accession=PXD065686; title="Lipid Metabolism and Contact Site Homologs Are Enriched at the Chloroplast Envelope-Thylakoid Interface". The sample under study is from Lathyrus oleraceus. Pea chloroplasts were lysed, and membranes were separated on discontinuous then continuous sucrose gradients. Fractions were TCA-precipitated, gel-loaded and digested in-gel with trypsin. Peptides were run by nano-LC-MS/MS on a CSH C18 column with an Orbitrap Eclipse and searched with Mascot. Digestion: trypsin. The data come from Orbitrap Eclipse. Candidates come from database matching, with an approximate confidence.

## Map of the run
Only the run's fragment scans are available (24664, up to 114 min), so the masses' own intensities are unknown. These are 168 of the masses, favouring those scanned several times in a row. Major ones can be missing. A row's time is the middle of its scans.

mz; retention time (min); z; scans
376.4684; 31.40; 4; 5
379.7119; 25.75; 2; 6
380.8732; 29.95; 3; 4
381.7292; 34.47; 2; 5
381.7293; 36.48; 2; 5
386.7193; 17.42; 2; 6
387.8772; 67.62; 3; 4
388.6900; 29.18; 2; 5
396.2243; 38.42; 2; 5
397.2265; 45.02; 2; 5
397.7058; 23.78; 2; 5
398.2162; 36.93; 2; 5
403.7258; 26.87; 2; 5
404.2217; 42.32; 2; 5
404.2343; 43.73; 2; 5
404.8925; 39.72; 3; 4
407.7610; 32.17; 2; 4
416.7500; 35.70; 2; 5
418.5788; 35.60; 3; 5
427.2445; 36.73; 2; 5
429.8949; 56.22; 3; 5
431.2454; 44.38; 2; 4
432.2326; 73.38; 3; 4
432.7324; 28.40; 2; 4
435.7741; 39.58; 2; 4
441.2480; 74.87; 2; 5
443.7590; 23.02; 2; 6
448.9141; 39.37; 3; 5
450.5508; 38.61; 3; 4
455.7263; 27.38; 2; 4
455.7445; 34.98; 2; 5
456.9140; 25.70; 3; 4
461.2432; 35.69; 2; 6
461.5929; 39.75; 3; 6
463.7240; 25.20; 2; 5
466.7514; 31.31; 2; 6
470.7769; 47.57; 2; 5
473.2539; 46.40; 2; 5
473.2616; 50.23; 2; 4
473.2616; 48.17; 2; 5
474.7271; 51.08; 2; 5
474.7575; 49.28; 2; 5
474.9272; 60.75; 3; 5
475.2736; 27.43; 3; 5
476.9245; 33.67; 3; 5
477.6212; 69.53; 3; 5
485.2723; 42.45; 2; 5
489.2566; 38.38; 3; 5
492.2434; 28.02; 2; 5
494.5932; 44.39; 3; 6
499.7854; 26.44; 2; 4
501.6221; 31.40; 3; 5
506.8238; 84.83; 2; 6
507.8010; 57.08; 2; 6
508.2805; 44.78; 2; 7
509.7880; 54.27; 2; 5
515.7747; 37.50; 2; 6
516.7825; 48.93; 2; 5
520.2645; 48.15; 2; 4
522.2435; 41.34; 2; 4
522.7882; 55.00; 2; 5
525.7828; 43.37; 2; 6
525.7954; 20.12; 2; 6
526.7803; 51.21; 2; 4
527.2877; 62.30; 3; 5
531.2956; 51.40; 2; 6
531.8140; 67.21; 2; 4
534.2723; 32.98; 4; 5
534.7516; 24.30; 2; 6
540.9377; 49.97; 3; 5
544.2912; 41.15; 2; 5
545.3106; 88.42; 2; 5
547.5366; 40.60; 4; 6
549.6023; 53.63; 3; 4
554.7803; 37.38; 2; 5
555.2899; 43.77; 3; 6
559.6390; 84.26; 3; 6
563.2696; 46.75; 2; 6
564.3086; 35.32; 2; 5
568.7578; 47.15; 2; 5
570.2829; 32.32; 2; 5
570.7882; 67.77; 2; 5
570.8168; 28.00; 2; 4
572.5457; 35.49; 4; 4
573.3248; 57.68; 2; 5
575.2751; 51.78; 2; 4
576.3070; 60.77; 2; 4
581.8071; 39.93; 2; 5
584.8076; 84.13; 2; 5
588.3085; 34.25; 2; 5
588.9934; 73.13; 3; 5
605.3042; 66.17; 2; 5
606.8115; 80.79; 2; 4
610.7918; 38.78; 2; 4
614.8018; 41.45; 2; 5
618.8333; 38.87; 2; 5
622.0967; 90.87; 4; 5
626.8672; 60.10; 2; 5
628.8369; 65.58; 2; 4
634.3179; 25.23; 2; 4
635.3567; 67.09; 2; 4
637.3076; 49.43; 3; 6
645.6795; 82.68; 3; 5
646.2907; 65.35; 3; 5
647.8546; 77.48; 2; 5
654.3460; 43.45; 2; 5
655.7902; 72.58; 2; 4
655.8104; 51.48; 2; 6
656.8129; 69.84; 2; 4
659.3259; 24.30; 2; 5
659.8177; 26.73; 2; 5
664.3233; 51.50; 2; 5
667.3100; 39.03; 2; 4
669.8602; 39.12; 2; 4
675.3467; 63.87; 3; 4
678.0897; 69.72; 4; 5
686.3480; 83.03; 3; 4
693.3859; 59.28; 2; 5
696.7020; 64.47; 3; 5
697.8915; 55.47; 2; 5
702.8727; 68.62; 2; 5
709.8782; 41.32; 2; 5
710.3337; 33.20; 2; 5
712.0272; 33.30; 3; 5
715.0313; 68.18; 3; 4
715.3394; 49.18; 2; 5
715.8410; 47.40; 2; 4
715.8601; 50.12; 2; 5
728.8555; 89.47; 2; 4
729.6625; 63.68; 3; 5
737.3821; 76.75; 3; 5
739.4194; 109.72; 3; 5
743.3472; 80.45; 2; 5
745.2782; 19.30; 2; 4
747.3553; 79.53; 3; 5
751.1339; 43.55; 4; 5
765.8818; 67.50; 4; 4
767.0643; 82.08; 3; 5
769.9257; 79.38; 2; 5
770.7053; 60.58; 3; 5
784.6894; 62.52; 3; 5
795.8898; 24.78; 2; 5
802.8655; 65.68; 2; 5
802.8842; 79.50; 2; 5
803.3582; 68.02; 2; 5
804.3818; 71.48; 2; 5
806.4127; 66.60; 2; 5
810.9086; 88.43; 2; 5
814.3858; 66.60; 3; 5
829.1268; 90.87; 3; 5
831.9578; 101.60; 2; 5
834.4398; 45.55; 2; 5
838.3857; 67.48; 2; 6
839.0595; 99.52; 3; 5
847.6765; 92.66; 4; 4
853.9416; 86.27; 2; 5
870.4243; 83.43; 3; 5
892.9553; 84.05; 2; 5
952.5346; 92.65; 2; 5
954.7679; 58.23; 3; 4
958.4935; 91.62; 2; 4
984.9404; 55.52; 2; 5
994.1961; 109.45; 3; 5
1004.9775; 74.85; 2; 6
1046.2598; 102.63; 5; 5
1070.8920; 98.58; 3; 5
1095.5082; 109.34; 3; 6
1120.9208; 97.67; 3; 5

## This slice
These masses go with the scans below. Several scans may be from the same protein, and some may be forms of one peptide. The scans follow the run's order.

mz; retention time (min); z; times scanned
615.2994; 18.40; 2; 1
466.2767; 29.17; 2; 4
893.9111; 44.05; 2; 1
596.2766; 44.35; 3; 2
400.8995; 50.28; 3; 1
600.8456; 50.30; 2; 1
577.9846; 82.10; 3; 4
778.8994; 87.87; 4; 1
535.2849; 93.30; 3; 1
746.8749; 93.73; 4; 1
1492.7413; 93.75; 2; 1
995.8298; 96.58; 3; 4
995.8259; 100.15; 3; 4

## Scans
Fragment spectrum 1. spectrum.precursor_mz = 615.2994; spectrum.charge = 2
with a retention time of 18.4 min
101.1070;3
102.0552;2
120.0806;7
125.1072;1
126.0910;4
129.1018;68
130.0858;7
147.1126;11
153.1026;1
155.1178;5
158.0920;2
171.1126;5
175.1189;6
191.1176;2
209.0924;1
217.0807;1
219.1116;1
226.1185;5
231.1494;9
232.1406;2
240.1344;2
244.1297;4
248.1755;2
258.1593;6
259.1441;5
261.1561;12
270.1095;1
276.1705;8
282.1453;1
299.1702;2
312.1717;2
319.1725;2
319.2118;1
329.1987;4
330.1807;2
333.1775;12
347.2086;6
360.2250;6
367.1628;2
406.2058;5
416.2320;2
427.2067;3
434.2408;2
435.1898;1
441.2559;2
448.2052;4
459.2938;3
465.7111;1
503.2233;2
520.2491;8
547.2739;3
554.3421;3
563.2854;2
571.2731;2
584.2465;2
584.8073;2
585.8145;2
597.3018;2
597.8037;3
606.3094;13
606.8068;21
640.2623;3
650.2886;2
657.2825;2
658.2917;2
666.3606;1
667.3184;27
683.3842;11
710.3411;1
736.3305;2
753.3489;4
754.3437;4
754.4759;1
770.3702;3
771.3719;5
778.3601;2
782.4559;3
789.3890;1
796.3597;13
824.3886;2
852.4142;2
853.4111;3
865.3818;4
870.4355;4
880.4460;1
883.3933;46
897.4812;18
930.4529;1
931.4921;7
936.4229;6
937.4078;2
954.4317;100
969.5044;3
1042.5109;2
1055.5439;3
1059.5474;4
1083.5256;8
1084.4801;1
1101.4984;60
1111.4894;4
Top candidate: KFASEFNSSGR
Match probability: 99%
Competing matches: -
Peak annotations: 954.4317 y9; 1101.4984 y10; 883.3933 y8; 667.3184 y6; 796.3597 y7; 520.2491 y5; 276.1705 b2; 120.0806 imm(F); 936.4229 y9-H2O; 347.2086 b3; 258.1593 b2-H2O; 175.1189 y1; 259.1441 b2-NH3; 406.2058 y4; 329.1987 b3-H2O; 865.3818 y8-H2O; 101.1070 a1; 191.1176 int. FA-CO; 563.2854 b5; 503.2233 y5-NH3; 319.1725 y3; 937.4078 y9-NH3; 330.1807 b3-NH3; 416.2320 b4-H2O; 232.1406 y2; 248.1755 a2; 824.3886 b7; 158.0920 y1-NH3; 650.2886 y6-NH3; 102.0552 imm(E); 434.2408 b4; 435.1898 int. FASE; 319.2118 a3; 282.1453 b5^2; 217.0807 int. SE; 219.1116 int. FA; 1084.4801 y10-NH3

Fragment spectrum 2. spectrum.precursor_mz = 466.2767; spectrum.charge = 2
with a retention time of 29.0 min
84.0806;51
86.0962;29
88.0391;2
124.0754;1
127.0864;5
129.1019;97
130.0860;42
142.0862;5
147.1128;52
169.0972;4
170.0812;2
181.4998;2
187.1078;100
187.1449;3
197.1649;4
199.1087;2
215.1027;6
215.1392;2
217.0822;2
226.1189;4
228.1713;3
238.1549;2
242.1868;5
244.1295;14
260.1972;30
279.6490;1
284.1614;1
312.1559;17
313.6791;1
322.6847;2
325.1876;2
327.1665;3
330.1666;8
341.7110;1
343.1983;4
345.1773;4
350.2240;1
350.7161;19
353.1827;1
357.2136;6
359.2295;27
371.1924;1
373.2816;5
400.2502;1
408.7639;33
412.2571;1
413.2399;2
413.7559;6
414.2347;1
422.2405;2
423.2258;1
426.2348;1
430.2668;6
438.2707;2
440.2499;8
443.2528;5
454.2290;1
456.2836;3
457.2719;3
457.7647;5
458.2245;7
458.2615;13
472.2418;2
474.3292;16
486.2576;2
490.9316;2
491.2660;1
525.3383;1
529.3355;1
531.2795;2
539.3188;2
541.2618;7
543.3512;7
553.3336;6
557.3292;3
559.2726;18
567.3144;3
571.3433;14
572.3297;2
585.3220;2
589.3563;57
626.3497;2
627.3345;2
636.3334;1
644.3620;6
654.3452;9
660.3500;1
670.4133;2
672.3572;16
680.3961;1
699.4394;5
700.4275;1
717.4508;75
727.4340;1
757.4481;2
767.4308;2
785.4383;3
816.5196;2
Top candidate: DVKDTILK
Match probability: 99%
Competing matches: -
Peak annotations: 187.1078 a2; 129.1019 y1-H2O; 717.4508 y6; 589.3563 y5; 147.1128 y1; 84.0806 imm(K-NH3); 130.0860 y1-NH3; 408.7639 y7^2; 260.1972 y2; 86.0962 imm(L/I); 359.2295 y6^2; 350.7161 y6-NH3^2; 559.2726 b5; 312.1559 int. DTI-H2O; 474.3292 y4; 672.3572 b6; 571.3433 y5-H2O; 244.1295 int. KD; 458.2615 int. KDTI; 654.3452 b6-H2O; 330.1666 int. DTI; 541.2618 b5-H2O; 458.2245 b4; 644.3620 a6; 215.1027 b2; 457.7647 p-NH3^2; 443.2528 int. DTIL; 242.1868 y2-H2O; 373.2816 y3; 699.4394 y6-H2O; 345.1773 int. KDT; 343.1983 b3; 187.1449 int. TI-CO; 228.1713 int. VK; 327.1665 int. KDT-H2O; 457.2719 p-H2O^2; 785.4383 b7; 816.5196 y7; 217.0822 int. DT; 325.1876 b3-H2O; 215.1392 int. TI; 757.4481 a7; 531.2795 a5; 767.4308 b7-H2O; 88.0391 a1; 572.3297 y5-NH3; 700.4275 y6-NH3; 400.2502 y7-NH3^2; 350.2240 y6-H2O^2

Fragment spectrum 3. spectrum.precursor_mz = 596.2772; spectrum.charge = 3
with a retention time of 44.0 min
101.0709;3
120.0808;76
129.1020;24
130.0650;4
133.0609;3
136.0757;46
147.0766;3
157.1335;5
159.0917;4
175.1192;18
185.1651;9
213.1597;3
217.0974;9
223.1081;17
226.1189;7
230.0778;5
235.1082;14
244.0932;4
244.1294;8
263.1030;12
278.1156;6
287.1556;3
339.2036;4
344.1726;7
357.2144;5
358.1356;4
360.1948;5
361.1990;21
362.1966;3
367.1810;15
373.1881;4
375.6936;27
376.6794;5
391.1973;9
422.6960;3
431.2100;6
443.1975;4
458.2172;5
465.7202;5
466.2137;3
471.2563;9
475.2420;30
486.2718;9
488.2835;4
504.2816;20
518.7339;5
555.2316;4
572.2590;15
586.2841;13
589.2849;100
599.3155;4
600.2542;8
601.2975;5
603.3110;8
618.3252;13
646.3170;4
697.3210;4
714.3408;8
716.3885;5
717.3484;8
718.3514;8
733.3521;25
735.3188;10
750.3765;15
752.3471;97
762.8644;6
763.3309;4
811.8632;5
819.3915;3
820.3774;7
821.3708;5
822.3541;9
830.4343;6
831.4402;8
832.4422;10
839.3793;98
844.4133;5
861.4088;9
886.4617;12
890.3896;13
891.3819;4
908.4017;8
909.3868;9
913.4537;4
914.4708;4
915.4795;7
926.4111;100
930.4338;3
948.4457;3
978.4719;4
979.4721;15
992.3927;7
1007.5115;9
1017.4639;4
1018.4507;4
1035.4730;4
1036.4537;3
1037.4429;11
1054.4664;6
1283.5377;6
Top candidate: FDKINDQSSYNNWR
Match probability: 99%
Competing matches: -
Peak annotations: 926.4111 y7; 589.2849 y4; 839.3793 y6; 752.3471 y5; 120.0808 imm(F); 136.0757 imm(Y); 475.2420 y3; 733.3521 b6; 361.1990 y2; 504.2816 b4; 175.1192 y1; 572.2590 y4-NH3; 367.1810 b6^2; 235.1082 a2; 618.3252 b5; 263.1030 b2; 1037.4429 y8-NH3; 735.3188 y5-NH3; 861.4088 b7; 486.2718 b4-H2O; 391.1973 b3; 822.3541 y6-NH3; 471.2563 int. DKIN; 909.3868 y7-NH3; 244.1294 b4-NH3^2; 908.4017 y7-H2O; 344.1726 y2-NH3; 820.3774 y13^2; 762.8644 y12^2; 278.1156 int. YN; 1054.4664 y8; 1283.5377 y10; 431.2100 b7^2; 458.2172 y3-NH3; 821.3708 y6-H2O; 518.7339 y8-H2O^2; 811.8632 y13-NH3^2; 357.2144 int. DKI; 230.0778 int. ND; 465.7202 b8-H2O^2; 376.6794 y5^2; 601.2975 b5-NH3; 1017.4639 b9-H2O; 244.0932 int. DQ; 1035.4730 b9; 358.1356 int. NDQ; 373.1881 b3-H2O; 1018.4507 b9-NH3; 159.0917 imm(W); 930.4338 b8-H2O; 422.6960 b7-NH3^2; 1036.4537 y8-H2O; 466.2137 b8-NH3^2; 948.4457 b8; 101.0709 imm(Q)

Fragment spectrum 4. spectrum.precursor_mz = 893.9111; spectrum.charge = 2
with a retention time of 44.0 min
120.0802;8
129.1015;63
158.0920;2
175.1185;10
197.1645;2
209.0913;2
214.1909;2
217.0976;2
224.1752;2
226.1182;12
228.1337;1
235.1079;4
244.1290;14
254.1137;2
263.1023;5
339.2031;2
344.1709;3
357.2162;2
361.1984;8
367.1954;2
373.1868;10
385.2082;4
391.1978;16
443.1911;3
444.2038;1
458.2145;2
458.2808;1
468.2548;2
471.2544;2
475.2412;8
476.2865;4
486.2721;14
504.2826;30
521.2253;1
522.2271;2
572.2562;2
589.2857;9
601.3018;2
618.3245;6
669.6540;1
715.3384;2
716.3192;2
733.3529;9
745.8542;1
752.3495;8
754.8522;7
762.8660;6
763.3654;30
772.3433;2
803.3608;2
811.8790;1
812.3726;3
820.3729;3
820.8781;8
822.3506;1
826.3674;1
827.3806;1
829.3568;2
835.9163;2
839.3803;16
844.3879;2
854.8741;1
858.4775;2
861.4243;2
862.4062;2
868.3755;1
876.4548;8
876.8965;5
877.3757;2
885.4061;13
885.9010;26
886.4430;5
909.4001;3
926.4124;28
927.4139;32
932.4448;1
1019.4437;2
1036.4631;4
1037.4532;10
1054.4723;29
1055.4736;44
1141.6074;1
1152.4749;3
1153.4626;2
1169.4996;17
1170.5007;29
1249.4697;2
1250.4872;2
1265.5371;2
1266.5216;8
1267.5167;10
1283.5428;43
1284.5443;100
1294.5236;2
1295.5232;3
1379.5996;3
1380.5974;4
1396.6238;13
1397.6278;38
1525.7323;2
Same neutral mass as scan 3, at another charge and at about the same time. The peaks in common include that scan's y4, y5, y6, y7, y8, y10, y12^2 and y13^2.
Top candidate: FDKINDQSSYNNWR
Match probability: 99%
Competing matches: -
Peak annotations: 1283.5428 y10; 927.4139 y7 isotope; 504.2826 b4; 1054.4723 y8; 926.4124 y7; 885.9010 p-NH3^2 isotope; 1169.4996 y9; 839.3803 y6; 391.1978 b3; 486.2721 b4-H2O; 244.1290 int. DK; 885.4061 p-NH3^2; 1396.6238 y11; 1037.4532 y8-NH3; 175.1185 y1; 373.1868 b3-H2O; 1267.5167 y10-NH3 isotope; 733.3529 b6; 589.2857 y4; 1266.5216 y10-NH3; 752.3495 y5; 475.2412 y3; 120.0802 imm(F); 361.1984 y2; 762.8660 y12^2; 618.3245 b5; 263.1023 b2; 476.2865 a4; 1380.5974 y11-NH3 isotope; 235.1079 a2; 1036.4631 y8-H2O; 1152.4749 y9-NH3; 1379.5996 y11-NH3; 344.1709 y2-NH3; 820.3729 y13^2; 572.2562 y4-NH3; 357.2162 int. DKI; 458.2145 y3-NH3; 471.2544 int. DKIN; 716.3192 b6-NH3; 158.0920 y1-NH3; 601.3018 b5-NH3; 844.3879 b7-NH3; 715.3384 b6-H2O; 1265.5371 y10-H2O; 822.3506 y6-NH3; 228.1337 int. IN

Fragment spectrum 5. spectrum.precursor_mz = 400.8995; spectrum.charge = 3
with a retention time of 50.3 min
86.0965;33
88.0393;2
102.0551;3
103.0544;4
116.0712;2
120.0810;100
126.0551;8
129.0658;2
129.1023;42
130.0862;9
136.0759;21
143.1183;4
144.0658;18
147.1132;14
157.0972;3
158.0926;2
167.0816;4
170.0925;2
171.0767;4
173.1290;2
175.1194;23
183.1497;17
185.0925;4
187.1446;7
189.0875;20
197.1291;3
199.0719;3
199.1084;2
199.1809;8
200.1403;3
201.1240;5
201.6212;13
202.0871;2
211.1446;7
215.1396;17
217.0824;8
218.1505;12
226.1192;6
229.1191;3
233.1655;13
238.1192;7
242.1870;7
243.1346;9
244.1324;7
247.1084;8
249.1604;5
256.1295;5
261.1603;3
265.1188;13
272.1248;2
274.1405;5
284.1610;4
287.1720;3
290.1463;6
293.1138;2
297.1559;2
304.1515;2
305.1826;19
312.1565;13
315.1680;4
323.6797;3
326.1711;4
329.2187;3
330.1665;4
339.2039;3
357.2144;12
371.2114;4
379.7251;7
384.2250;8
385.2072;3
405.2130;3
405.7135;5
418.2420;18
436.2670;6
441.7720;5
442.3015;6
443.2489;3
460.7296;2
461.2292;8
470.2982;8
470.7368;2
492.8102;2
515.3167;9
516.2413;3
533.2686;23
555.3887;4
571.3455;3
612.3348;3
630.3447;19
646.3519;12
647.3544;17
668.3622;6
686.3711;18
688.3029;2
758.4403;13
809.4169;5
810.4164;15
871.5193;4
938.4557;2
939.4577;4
Top candidate: DTILKDIPSAK
Match probability: 99%
Competing matches: -
Peak annotations: 129.1023 y1-H2O; 86.0965 imm(L/I); 189.0875 a2; 630.3447 y6; 305.1826 y3; 686.3711 b6; 147.1132 y1; 312.1565 b3-H2O; 758.4403 y7; 201.6212 y4^2; 218.1505 y2; 357.2144 int. LKD; 515.3167 y5; 130.0862 y1-NH3; 217.0824 b2; 384.2250 y4-H2O; 470.2982 int. ILKD; 379.7251 y7^2; 238.1192 int. PSA-H2O; 436.2670 y8^2; 668.3622 b6-H2O; 256.1295 int. PSA; 201.1240 y2-NH3; 249.1604 y5-H2O^2; 371.2114 y7-NH3^2; 330.1665 b3; 871.5193 y8; 326.1711 int. DIP; 199.0719 b2-H2O; 443.2489 b4; 571.3455 b5; 287.1720 y3-H2O; 200.1403 y2-H2O; 612.3348 y6-H2O; 385.2072 y4-NH3; 88.0393 a1; 492.8102 y9^2
Likely also present: FLEYLDKDR (3+), giving 175.1194 y1; 261.1603 b2; 290.1463 y2; 418.2420 y3; 533.2686 y4; 646.3519 y5; 809.4169 y6; 938.4557 y7

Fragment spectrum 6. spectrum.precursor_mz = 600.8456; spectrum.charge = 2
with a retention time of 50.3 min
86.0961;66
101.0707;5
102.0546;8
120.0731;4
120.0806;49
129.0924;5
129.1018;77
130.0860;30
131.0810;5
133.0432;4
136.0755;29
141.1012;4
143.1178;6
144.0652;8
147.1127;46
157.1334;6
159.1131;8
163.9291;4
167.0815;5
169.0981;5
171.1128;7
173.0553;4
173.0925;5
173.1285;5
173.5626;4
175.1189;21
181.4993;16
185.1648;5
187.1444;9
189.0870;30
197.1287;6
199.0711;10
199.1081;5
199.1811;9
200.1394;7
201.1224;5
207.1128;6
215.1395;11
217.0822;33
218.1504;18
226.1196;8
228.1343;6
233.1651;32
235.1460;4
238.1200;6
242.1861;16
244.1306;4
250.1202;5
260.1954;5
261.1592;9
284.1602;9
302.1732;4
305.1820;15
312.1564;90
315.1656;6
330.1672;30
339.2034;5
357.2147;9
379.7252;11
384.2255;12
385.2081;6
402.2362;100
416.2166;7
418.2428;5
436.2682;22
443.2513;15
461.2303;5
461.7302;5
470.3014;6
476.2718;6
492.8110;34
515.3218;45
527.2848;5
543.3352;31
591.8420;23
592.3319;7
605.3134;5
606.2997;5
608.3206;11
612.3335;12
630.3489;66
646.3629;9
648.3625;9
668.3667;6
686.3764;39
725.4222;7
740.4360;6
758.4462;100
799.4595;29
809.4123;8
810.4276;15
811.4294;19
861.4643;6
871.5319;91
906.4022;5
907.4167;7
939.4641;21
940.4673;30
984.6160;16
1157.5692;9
Same neutral mass as scan 5, at another charge and at about the same time. Recurring here: scan 5's y3, y5, y6, y7, y7^2, y8, y8^2 and y9^2.
Top candidate: DTILKDIPSAK
Match probability: 99%
Competing matches: -
Peak annotations: 758.4462 y7; 402.2362 y4; 871.5319 y8; 312.1564 b3-H2O; 129.1018 y1-H2O; 86.0961 imm(L/I); 630.3489 y6; 147.1127 y1; 515.3218 y5; 686.3764 b6; 492.8110 y9^2; 217.0822 b2; 543.3352 y10^2; 330.1672 b3; 130.0860 y1-NH3; 189.0870 a2; 799.4595 b7; 591.8420 p-H2O^2; 436.2682 y8^2; 218.1504 y2; 242.1861 int. LK; 984.6160 y9; 443.2513 b4; 305.1820 y3; 384.2255 y4-H2O; 612.3335 y6-H2O; 379.7252 y7^2; 215.1395 int. TI; 199.0711 b2-H2O; 357.2147 int. LKD; 187.1444 int. TI-CO; 592.3319 p-NH3^2; 200.1394 y2-H2O; 740.4360 y7-H2O; 197.1287 int. TI-H2O; 470.3014 int. ILKD; 668.3667 b6-H2O; 385.2081 y4-NH3; 201.1224 y2-NH3; 302.1732 a3; 244.1306 int. KD

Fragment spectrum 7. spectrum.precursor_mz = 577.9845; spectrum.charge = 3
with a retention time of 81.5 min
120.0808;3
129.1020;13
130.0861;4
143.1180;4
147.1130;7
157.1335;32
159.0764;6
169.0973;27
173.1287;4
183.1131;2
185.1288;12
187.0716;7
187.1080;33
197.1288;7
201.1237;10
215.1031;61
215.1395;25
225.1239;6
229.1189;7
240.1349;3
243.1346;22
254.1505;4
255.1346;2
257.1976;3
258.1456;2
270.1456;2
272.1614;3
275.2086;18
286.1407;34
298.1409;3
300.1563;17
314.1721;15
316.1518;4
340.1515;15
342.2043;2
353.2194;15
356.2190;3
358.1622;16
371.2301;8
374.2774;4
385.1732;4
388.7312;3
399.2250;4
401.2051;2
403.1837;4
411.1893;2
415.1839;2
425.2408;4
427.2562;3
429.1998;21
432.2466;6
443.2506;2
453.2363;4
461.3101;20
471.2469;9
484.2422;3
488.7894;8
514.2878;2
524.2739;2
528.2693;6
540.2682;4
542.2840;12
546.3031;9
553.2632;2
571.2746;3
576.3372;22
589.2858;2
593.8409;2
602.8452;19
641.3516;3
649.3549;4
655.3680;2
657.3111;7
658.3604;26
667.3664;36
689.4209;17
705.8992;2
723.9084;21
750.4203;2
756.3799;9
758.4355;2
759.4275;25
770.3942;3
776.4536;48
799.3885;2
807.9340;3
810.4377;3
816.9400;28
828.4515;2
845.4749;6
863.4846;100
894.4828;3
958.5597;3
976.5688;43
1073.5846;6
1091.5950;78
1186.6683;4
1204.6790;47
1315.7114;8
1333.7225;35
Top candidate: VDAIELDLSSLDSVKK
Match probability: 99%
Competing matches: -
Peak annotations: 863.4846 y8; 1091.5950 y10; 215.1031 b2; 776.4536 y7; 1204.6790 y11; 976.5688 y9; 667.3664 y12^2; 1333.7225 y12; 286.1407 b3; 187.1080 a2; 157.1335 int. AI-CO; 816.9400 y15^2; 658.3604 y12-H2O^2; 759.4275 y14^2; 215.1395 int. IE-CO; 243.1346 int. IE; 576.3372 y5; 429.1998 int. DAIE; 723.9084 y13^2; 461.3101 y4; 602.8452 y11^2; 275.2086 y2; 689.4209 y6; 300.1563 int. DAI; 358.1622 int. ELD; 314.1721 int. AIE; 340.1515 int. ELD-H2O; 129.1020 y1-H2O; 185.1288 int. AI; 201.1237 int. LS; 471.2469 int. IELD; 756.3799 b7; 546.3031 y10^2; 1315.7114 y12-H2O; 371.2301 a4; 488.7894 y9^2; 229.1189 int. LD; 147.1130 y1; 187.0716 int. DA; 159.0764 int. DA-CO; 432.2466 y8^2; 528.2693 b5; 1073.5846 y10-H2O; 225.1239 int. IE-H2O; 845.4749 y8-H2O; 403.1837 int. DLSS; 316.1518 int. DLS; 1186.6683 y11-H2O; 374.2774 y3; 130.0861 y1-NH3; 399.2250 b4; 173.1287 int. LS-CO; 807.9340 y15-H2O^2; 958.5597 y9-H2O; 257.1976 y2-H2O; 427.2562 int. AIEL; 356.2190 int. IEL; 641.3516 b6; 388.7312 y7^2; 298.1409 int. DLS-H2O; 758.4355 y7-H2O; 342.2043 int. LDL; 593.8409 y11-H2O^2; 183.1131 int. LS-H2O; 258.1456 a3; 750.4203 y14-H2O^2

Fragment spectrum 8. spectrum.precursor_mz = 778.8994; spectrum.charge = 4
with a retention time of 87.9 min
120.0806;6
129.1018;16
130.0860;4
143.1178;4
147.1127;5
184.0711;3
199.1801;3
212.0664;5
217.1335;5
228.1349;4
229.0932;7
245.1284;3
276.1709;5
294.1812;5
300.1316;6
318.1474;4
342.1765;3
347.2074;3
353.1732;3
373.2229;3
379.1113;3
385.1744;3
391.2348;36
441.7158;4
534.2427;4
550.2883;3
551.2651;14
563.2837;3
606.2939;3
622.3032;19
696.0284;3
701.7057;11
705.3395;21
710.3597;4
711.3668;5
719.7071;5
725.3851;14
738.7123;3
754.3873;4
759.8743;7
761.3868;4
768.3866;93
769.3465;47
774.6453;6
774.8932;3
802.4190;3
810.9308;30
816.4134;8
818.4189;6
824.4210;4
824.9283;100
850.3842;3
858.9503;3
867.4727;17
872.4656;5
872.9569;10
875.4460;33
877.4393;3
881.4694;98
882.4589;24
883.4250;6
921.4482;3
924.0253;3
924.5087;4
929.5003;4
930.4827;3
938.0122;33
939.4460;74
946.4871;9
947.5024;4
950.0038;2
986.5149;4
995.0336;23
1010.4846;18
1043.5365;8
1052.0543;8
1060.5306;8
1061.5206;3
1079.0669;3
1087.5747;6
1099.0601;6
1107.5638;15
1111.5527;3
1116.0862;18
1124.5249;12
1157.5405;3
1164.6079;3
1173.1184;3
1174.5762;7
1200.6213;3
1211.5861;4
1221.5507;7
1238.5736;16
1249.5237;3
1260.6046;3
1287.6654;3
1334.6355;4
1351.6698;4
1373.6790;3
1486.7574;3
Relative to scan 1, this peptide measures about 1882.98 Da heavier. Shared peaks include scan 1's b2, b3 and b5.
Top candidate: KFASEFNSSGRPLNILINNAGIM(+15.99)AC(+57.02)PFK
Match probability: 99%
Competing matches: -
Peak annotations: 824.9283 b15^2; 881.4694 b16^2; 768.3866 b14^2; 939.4460 y8; 769.3465 y6; 391.2348 y3; 938.0122 b17^2; 875.4460 y8-CH4SO; 995.0336 b18^2; 705.3395 y6-CH4SO; 622.3032 y5; 1116.0862 b21^2; 1010.4846 y9; 1238.5736 y11; 129.1018 y1-H2O; 1107.5638 b21-NH3^2; 551.2651 y4; 725.3851 b20^3; 1124.5249 y10; 701.7057 b19^3; 872.9569 b16-NH3^2; 946.4871 y9-CH4SO; 816.4134 b15-NH3^2; 1043.5365 b19-NH3^2; 1052.0543 b19^2; 1060.5306 y10-CH4SO; 1174.5762 y11-CH4SO; 229.0932 int. NN; 759.8743 b14-NH3^2; 1221.5507 y11-NH3; 1087.5747 b20^2; 774.6453 p-NH3^4; 300.1316 int. NNA; 120.0806 imm(F); 217.1335 int. PF-CO; 276.1709 b2; 147.1127 y1; 294.1812 y2; 872.4656 b16-H2O^2; 711.3668 b13^2; 441.7158 y7^2; 228.1349 int. LN; 710.3597 b6; 1211.5861 b11; 318.1474 int. GIM(+15.99); 130.0860 y1-NH3; 929.5003 b17-NH3^2; 534.2427 y4-NH3; 986.5149 b18-NH3^2; 1334.6355 y12-NH3; 379.1113 int. M(+15.99)AC(+57.02); 606.2939 b11^2; 1079.0669 b20-NH3^2; 563.2837 b5; 245.1284 int. PF; 353.1732 y6-CH4SO^2; 342.1765 int. INN; 347.2074 b3; 550.2883 b15^3; 385.1744 y6^2; 774.8932 p-NH3^4 isotope; 373.2229 y3-H2O

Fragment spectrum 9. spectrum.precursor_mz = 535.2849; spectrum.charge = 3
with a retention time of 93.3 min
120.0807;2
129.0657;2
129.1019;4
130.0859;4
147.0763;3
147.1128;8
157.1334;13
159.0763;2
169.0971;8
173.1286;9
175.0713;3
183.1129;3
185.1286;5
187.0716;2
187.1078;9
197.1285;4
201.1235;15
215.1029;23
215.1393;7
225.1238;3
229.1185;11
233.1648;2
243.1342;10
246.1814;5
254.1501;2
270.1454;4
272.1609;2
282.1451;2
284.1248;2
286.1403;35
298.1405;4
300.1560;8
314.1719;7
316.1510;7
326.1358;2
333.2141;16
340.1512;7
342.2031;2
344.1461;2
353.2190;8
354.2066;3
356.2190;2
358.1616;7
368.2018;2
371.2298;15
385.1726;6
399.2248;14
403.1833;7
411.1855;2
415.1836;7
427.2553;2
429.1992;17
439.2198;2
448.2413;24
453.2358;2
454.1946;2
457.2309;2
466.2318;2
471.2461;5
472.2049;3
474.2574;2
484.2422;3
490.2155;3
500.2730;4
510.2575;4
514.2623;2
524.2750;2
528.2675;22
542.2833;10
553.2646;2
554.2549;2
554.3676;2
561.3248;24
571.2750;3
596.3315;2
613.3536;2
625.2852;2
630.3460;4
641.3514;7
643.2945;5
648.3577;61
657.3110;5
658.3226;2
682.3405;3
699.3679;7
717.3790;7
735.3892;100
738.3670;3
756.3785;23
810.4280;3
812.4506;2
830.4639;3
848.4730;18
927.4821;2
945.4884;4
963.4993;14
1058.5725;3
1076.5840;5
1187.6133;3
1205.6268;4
Against scan 7, the neutral mass is about 128.10 Da lighter. Shared peaks include scan 7's b2, b3, b4, b5, b6, b7 and y1. Shifted by that mass: scan 7's y3 to 246.1814 (y2 here), y4 to 333.2141 (y3 here), y5 to 448.2413 (y4 here), y6 to 561.3248 (y5 here), y7 to 648.3577 (y6 here).
Top candidate: VDAIELDLSSLDSVK
Match probability: 99%
Competing matches: -
Peak annotations: 735.3892 y7; 648.3577 y6; 286.1403 b3; 561.3248 y5; 448.2413 y4; 756.3785 b7; 215.1029 b2; 528.2675 b5; 848.4730 y8; 429.1992 int. DAIE; 333.2141 y3; 201.1235 int. LS; 371.2298 a4; 963.4993 y9; 399.2248 b4; 157.1334 int. AI-CO; 229.1185 int. LD; 243.1342 int. IE; 187.1078 a2; 173.1286 int. LS-CO; 147.1128 y1; 300.1560 int. DAI; 215.1393 int. IE-CO; 717.3790 y7-H2O; 340.1512 int. ELD-H2O; 358.1616 int. ELD; 641.3514 b6; 403.1833 int. DLSS; 316.1510 int. DLS; 314.1719 int. AIE; 471.2461 int. IELD; 246.1814 y2; 185.1286 int. AI; 1076.5840 y10; 500.2730 a5; 1205.6268 y11; 130.0859 y1-NH3; 129.1019 y1-H2O; 945.4884 y9-H2O; 630.3460 y6-H2O; 510.2575 b5-H2O; 298.1405 int. DLS-H2O; 183.1129 int. LS-H2O; 225.1238 int. IE-H2O; 175.0713 int. SS; 830.4639 y8-H2O; 1187.6133 y11-H2O; 147.0763 int. SS-CO; 1058.5725 y10-H2O; 738.3670 b7-H2O; 613.3536 a6; 187.0716 int. DA; 342.2031 int. LDL; 356.2190 int. IEL; 427.2553 int. AIEL; 368.2018 y7^2; 159.0763 int. DA-CO; 272.1609 y5-H2O^2

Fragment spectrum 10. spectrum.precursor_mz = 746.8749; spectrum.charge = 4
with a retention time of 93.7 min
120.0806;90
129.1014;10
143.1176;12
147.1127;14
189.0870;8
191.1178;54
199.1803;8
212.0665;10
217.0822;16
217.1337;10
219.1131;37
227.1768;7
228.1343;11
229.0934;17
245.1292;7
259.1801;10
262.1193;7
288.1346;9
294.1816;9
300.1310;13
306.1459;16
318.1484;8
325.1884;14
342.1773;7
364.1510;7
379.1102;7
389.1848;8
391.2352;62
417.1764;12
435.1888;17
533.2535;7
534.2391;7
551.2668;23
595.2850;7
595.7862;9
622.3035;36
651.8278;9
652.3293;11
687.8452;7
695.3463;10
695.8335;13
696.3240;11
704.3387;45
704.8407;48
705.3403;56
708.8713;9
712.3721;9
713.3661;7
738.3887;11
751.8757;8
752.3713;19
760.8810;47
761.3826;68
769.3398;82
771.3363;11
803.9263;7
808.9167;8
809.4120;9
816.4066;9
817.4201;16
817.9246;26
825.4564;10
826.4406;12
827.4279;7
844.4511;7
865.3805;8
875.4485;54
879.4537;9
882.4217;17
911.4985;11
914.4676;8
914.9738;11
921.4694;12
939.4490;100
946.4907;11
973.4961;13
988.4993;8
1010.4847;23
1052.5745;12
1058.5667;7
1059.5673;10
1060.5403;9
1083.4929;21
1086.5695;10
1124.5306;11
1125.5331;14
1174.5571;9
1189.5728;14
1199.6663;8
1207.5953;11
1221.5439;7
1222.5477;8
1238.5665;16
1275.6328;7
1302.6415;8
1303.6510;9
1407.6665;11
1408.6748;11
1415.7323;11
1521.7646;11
Against scan 8, the neutral mass is about 128.10 Da lighter. Recurring here: scan 8's y3, y4, y5, y6, y8, y9, y10 and y11. Shifted by that mass, divided by the ion's charge: that scan's b3 to 219.1131 (b2 here), b5 to 435.1888 (b4 here), b11 to 1083.4929 (b10 here), b14^2 to 704.3387 (b13^2 here), b15^2 to 760.8810 (b14^2 here).
Top candidate: FASEFNSSGRPLNILINNAGIM(+15.99)AC(+57.02)PFK
Match probability: 99%
Competing matches: -
Peak annotations: 939.4490 y8; 120.0806 imm(F); 769.3398 y6; 761.3826 b14^2 isotope; 391.2352 y3; 705.3403 y6-CH4SO; 191.1178 a2; 875.4485 y8-CH4SO; 704.8407 b13^2 isotope; 760.8810 b14^2; 704.3387 b13^2; 219.1131 b2; 622.3035 y5; 817.9246 b15^2 isotope; 551.2668 y4; 1010.4847 y9; 1083.4929 b10; 752.3713 b14-NH3^2; 882.4217 y7; 229.0934 int. NN; 435.1888 b4; 1238.5665 y11; 817.4201 b15^2; 306.1459 b3; 217.0822 int. SE; 147.1127 y1; 1125.5331 y10 isotope; 325.1884 int. PLN; 300.1310 int. NNA; 695.8335 b13-NH3^2; 417.1764 b4-H2O; 1124.5306 y10; 1408.6748 b13 isotope; 946.4907 y9-CH4SO; 1407.6665 b13; 228.1343 int. LN; 217.1337 int. PF-CO; 129.1014 y1-H2O; 294.1816 y2; 809.4120 b15-NH3^2 isotope; 288.1346 b3-H2O; 189.0870 int. SE-CO; 199.1803 int. IL-CO; 1222.5477 y11-NH3 isotope; 751.8757 b14-H2O^2; 808.9167 b15-NH3^2; 389.1848 int. AGIM(+15.99); 318.1484 int. GIM(+15.99); 262.1193 int. FN; 245.1292 int. PF; 379.1102 int. M(+15.99)AC(+57.02); 227.1768 int. IL; 364.1510 int. SEF; 342.1773 int. INN; 533.2535 y4-H2O; 1221.5439 y11-NH3; 534.2391 y4-NH3

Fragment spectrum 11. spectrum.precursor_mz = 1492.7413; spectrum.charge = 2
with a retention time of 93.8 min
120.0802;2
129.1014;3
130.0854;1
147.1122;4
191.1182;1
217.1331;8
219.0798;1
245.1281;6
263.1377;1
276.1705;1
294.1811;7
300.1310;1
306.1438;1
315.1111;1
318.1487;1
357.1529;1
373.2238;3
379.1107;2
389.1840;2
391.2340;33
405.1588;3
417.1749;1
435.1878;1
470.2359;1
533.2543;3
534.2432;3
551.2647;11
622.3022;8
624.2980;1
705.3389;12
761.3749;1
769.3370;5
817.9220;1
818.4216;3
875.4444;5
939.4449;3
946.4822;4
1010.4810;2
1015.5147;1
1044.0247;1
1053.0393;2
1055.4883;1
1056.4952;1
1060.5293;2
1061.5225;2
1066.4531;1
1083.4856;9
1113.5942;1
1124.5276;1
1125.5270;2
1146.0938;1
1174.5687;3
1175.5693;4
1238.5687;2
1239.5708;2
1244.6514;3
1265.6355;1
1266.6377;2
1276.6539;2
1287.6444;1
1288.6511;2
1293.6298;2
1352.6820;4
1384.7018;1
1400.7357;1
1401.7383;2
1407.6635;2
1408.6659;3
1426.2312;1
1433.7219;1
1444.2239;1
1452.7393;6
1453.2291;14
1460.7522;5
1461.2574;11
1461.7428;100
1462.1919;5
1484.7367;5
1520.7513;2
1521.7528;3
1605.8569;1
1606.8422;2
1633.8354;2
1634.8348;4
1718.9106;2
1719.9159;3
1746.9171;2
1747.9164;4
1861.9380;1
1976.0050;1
The same neutral mass as scan 10, in a different charge state and at about the same time. Shared peaks include that scan's y3, y4, y5, y6, y8, y9, y10 and y11.
Top candidate: FASEFNSSGRPLNILINNAGIM(+15.99)AC(+57.02)PFK
Match probability: 99%
Competing matches: -
Peak annotations: 391.2340 y3; 705.3389 y6-CH4SO; 551.2647 y4; 1461.2574 p-CH4SO^2 isotope; 1083.4856 b10; 622.3022 y5; 294.1811 y2; 1460.7522 p-CH4SO^2; 875.4444 y8-CH4SO; 769.3370 y6; 946.4822 y9-CH4SO; 1747.9164 b16 isotope; 147.1122 y1; 1175.5693 y11-CH4SO isotope; 1634.8348 b15 isotope; 1174.5687 y11-CH4SO; 939.4449 y8; 1521.7528 b14 isotope; 405.1588 int. C(+57.02)PF; 373.2238 y3-H2O; 533.2543 y4-H2O; 129.1014 y1-H2O; 818.4216 y7-CH4SO; 1408.6659 b13 isotope; 534.2432 y4-NH3; 1239.5708 y11 isotope; 1746.9171 b16; 1010.4810 y9; 1520.7513 b14; 1633.8354 b15; 120.0802 imm(F); 1060.5293 y10-CH4SO; 1407.6635 b13; 379.1107 int. M(+15.99)AC(+57.02); 1401.7383 y13-CH4SO isotope; 1266.6377 y23-H2O^2; 389.1840 int. AGIM(+15.99); 1238.5687 y11; 1293.6298 b12; 1125.5270 y10 isotope; 417.1749 b4-H2O; 130.0854 y1-NH3; 318.1487 int. GIM(+15.99); 435.1878 b4; 276.1705 y2-H2O; 1265.6355 a12; 191.1182 a2; 1400.7357 y13-CH4SO; 306.1438 b3; 1124.5276 y10; 1066.4531 b10-NH3; 1056.4952 a10 isotope; 357.1529 int. NNAG; 1287.6444 y12-CH4SO; 1055.4883 a10; 300.1310 int. NNA

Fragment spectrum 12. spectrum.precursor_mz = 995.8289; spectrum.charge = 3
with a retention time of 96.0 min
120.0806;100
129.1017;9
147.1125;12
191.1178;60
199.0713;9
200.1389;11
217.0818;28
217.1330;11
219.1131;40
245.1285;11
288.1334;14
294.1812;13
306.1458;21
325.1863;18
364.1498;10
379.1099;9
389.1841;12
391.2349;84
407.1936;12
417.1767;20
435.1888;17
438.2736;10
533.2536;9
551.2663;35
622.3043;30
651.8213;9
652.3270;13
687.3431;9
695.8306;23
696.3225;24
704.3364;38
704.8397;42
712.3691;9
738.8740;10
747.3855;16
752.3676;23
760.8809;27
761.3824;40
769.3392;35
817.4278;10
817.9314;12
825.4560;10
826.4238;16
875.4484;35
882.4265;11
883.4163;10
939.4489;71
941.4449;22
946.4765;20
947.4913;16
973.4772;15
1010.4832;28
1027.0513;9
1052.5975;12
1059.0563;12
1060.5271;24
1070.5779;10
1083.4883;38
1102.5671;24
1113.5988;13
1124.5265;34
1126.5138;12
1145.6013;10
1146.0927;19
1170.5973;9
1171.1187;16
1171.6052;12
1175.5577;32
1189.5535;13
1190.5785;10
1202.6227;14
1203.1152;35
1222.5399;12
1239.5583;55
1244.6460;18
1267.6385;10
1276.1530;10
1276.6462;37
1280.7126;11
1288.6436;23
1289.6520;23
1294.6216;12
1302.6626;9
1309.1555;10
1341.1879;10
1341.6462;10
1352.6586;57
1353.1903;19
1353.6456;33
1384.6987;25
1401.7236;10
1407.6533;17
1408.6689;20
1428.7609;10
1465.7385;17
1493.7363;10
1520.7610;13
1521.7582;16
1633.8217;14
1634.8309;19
Against scan 10, the neutral mass is about 0.99 Da heavier. Recurring here: scan 10's y3, y4, y5, y6, y7, y8, y9 and y10. Shifted by that mass: that scan's y11 to 1239.5583.
Top candidate: FASEFNSSGRPLNILIN(+0.98)NAGIM(+15.99)AC(+57.02)PFK
Match probability: 95%
Competing matches: FASEFNSSGRPLNILINN(+0.98)AGIM(+15.99)AC(+57.02)PFK (confidence 5%)
Localization is not certain.
Peak annotations for the leading candidate: 120.0806 imm(F); 391.2349 y3; 939.4489 y8; 191.1178 a2; 1352.6586 y12; 1239.5583 y11; 704.8397 b13^2 isotope; 761.3824 b14^2 isotope; 219.1131 b2; 1083.4883 b10; 704.3364 b13^2; 551.2663 y4; 1203.1152 y22^2 isotope; 875.4484 y8-CH4SO; 769.3392 y6; 1124.5265 y10; 1175.5577 y11-CH4SO; 622.3043 y5; 217.0818 int. SE; 1010.4832 y9; 760.8809 b14^2; 1060.5271 y10-CH4SO; 695.8306 b13-NH3^2; 1289.6520 y12-CH4SO isotope; 752.3676 b14-NH3^2; 1288.6436 y12-CH4SO; 306.1458 b3; 417.1767 b4-H2O; 1634.8309 b15 isotope; 325.1863 int. PLN; 1407.6533 b13; 1465.7385 y13; 435.1888 b4; 1521.7582 b14 isotope; 288.1334 b3-H2O; 1633.8217 b15; 1202.6227 y22^2; 294.1812 y2; 1113.5988 y21-CH4SO^2; 1520.7610 b14; 147.1125 y1; 817.9314 b15^2 isotope; 1222.5399 y11-NH3; 407.1936 a4; 389.1841 int. AGIM(+15.99); 217.1330 int. PF-CO; 245.1285 int. PF; 882.4265 y7; 1401.7236 y13-CH4SO; 438.2736 int. PLNI; 817.4278 b15^2; 364.1498 int. SEF; 1276.1530 y23^2; 1145.6013 y21^2; 1267.6385 y23-NH3^2; 199.0713 int. SE-H2O; 379.1099 int. M(+15.99)AC(+57.02); 129.1017 y1-H2O; 533.2536 y4-H2O

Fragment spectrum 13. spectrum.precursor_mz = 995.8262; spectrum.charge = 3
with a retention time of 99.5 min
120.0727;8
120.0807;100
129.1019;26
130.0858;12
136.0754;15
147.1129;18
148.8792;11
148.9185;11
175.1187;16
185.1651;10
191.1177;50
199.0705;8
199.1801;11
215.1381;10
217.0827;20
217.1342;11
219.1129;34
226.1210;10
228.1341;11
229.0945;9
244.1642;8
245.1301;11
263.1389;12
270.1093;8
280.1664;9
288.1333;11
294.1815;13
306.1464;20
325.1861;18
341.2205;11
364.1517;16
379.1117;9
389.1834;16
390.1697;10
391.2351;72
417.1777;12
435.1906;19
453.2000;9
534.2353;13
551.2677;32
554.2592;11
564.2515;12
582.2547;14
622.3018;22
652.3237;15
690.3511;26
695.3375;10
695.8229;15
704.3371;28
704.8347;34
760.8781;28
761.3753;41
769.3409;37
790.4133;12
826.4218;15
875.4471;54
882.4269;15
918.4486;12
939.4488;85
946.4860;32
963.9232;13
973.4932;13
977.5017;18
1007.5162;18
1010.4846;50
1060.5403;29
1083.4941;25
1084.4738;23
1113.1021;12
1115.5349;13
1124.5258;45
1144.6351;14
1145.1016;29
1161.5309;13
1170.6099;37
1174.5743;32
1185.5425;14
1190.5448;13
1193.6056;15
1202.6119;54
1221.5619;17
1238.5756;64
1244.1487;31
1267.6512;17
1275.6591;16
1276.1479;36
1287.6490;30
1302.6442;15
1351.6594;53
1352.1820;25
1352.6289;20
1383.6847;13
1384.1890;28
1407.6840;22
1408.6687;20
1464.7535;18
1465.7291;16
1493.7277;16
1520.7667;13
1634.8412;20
The same precursor as scan 12, but 4 min later. A modification may sit on another residue here, which would move the fragments between the two sites. Recurring here: that scan's y5, y6, y7, y8, y9, y10, y22^2 and y23^2.
Top candidate: FASEFN(+0.98)SSGRPLNILINNAGIM(+15.99)AC(+57.02)PFK
Match probability: 95%
Competing matches: -
Peak annotations: 120.0807 imm(F); 939.4488 y8; 391.2351 y3; 1238.5756 y11; 875.4471 y8-CH4SO; 1202.6119 y22^2; 1351.6594 y12; 191.1177 a2; 1010.4846 y9; 1124.5258 y10; 761.3753 b14^2; 1170.6099 y22-CH4SO^2; 769.3409 y6; 1276.1479 y23^2; 219.1129 b2; 704.8347 b13^2; 946.4860 y9-CH4SO; 1174.5743 y11-CH4SO; 551.2677 y4; 1244.1487 y23-CH4SO^2; 1145.1016 y21^2; 1384.1890 y25^2; 129.1019 y1-H2O; 1352.1820 y25-CH4SO^2; 1084.4738 b10; 622.3018 y5; 217.0827 int. SE; 1408.6687 b13; 306.1464 b3; 1634.8412 b15; 435.1906 b4; 325.1861 int. PLN; 1464.7535 y13; 147.1129 y1; 1267.6512 y23-NH3^2; 1221.5619 y11-NH3; 364.1517 int. SEF; 882.4269 y7; 695.8229 b13-H2O^2; 1193.6056 y22-H2O^2; 582.2547 b5; 534.2353 y4-NH3; 294.1815 y2; 130.0858 y1-NH3; 1113.1021 y21-CH4SO^2; 564.2515 b5-H2O; 417.1777 b4-H2O; 245.1301 int. PF; 228.1341 int. LN; 288.1333 b3-H2O; 554.2592 y10-NH3^2; 217.1342 int. PF-CO; 341.2205 int. LNI; 229.0945 int. NN; 379.1117 int. M(+15.99)AC(+57.02); 199.0705 int. SE-H2O

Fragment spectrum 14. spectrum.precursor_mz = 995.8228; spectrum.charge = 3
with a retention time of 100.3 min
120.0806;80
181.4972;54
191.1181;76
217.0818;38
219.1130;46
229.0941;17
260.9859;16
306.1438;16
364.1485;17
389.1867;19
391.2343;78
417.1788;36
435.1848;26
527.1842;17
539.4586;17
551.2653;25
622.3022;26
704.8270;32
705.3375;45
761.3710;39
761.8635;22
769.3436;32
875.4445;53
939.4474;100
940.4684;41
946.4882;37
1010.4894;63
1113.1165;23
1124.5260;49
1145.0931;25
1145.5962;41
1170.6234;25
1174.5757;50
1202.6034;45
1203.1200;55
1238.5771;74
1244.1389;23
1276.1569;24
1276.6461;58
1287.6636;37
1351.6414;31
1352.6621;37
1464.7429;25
Same precursor as scan 13. Shared peaks include that scan's y9, y10, y11, y12, y13, y21^2, y22^2 and y23^2.
Top candidate: FASEFN(+0.98)SSGRPLNILINNAGIM(+15.99)AC(+57.02)PFK
Match probability: 70%
Competing matches: FASEFNSSGRPLN(+0.98)ILINNAGIM(+15.99)AC(+57.02)PFK (confidence 20%)
Localization is not certain.
Peak annotations for the leading candidate: 939.4474 y8; 120.0806 imm(F); 391.2343 y3; 191.1181 a2; 1238.5771 y11; 1010.4894 y9; 875.4445 y8-CH4SO; 1174.5757 y11-CH4SO; 1124.5260 y10; 219.1130 b2; 1202.6034 y22^2; 705.3375 y6-CH4SO; 1145.5962 y21^2 isotope; 761.3710 b14^2; 217.0818 int. SE; 946.4882 y9-CH4SO; 417.1788 b4-H2O; 704.8270 b13^2; 769.3436 y6; 1351.6414 y12; 435.1848 b4; 622.3022 y5; 1464.7429 y13; 551.2653 y4; 1145.0931 y21^2; 1276.1569 y23^2; 1244.1389 y23-CH4SO^2; 389.1867 int. AGIM(+15.99); 364.1485 int. SEF; 229.0941 int. NN; 306.1438 b3

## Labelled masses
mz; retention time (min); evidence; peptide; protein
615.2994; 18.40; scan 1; KFASEFNSSGR; TIC32
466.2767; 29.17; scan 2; DVKDTILK; TIC32
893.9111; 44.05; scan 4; FDKINDQSSYNNWR; TIC32
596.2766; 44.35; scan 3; FDKINDQSSYNNWR; TIC32
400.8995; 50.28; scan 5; DTILKDIPSAK; TIC32
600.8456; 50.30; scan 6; DTILKDIPSAK; TIC32
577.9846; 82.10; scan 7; VDAIELDLSSLDSVKK; TIC32
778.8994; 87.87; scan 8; KFASEFNSSGRPLNILINNAGIM(+15.99)AC(+57.02)PFK; TIC32
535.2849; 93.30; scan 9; VDAIELDLSSLDSVK; TIC32
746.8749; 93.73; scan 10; FASEFNSSGRPLNILINNAGIM(+15.99)AC(+57.02)PFK; TIC32
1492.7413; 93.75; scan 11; FASEFNSSGRPLNILINNAGIM(+15.99)AC(+57.02)PFK; TIC32
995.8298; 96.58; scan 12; FASEFNSSGRPLNILIN(+0.98)NAGIM(+15.99)AC(+57.02)PFK (site uncertain); TIC32
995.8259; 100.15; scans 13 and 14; FASEFN(+0.98)SSGRPLNILINNAGIM(+15.99)AC(+57.02)PFK; TIC32

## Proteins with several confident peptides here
- Scans 1, 2, 3, 4, 5, 6, 7, 8, 9, 10, 11, 12, 13 and 14: 8 peptides of Short-chain dehydrogenase TIC 32, chloroplastic (TIC32, Q6RVV4). These scans cover residues 69-125 and 184-197 of its 316 residues.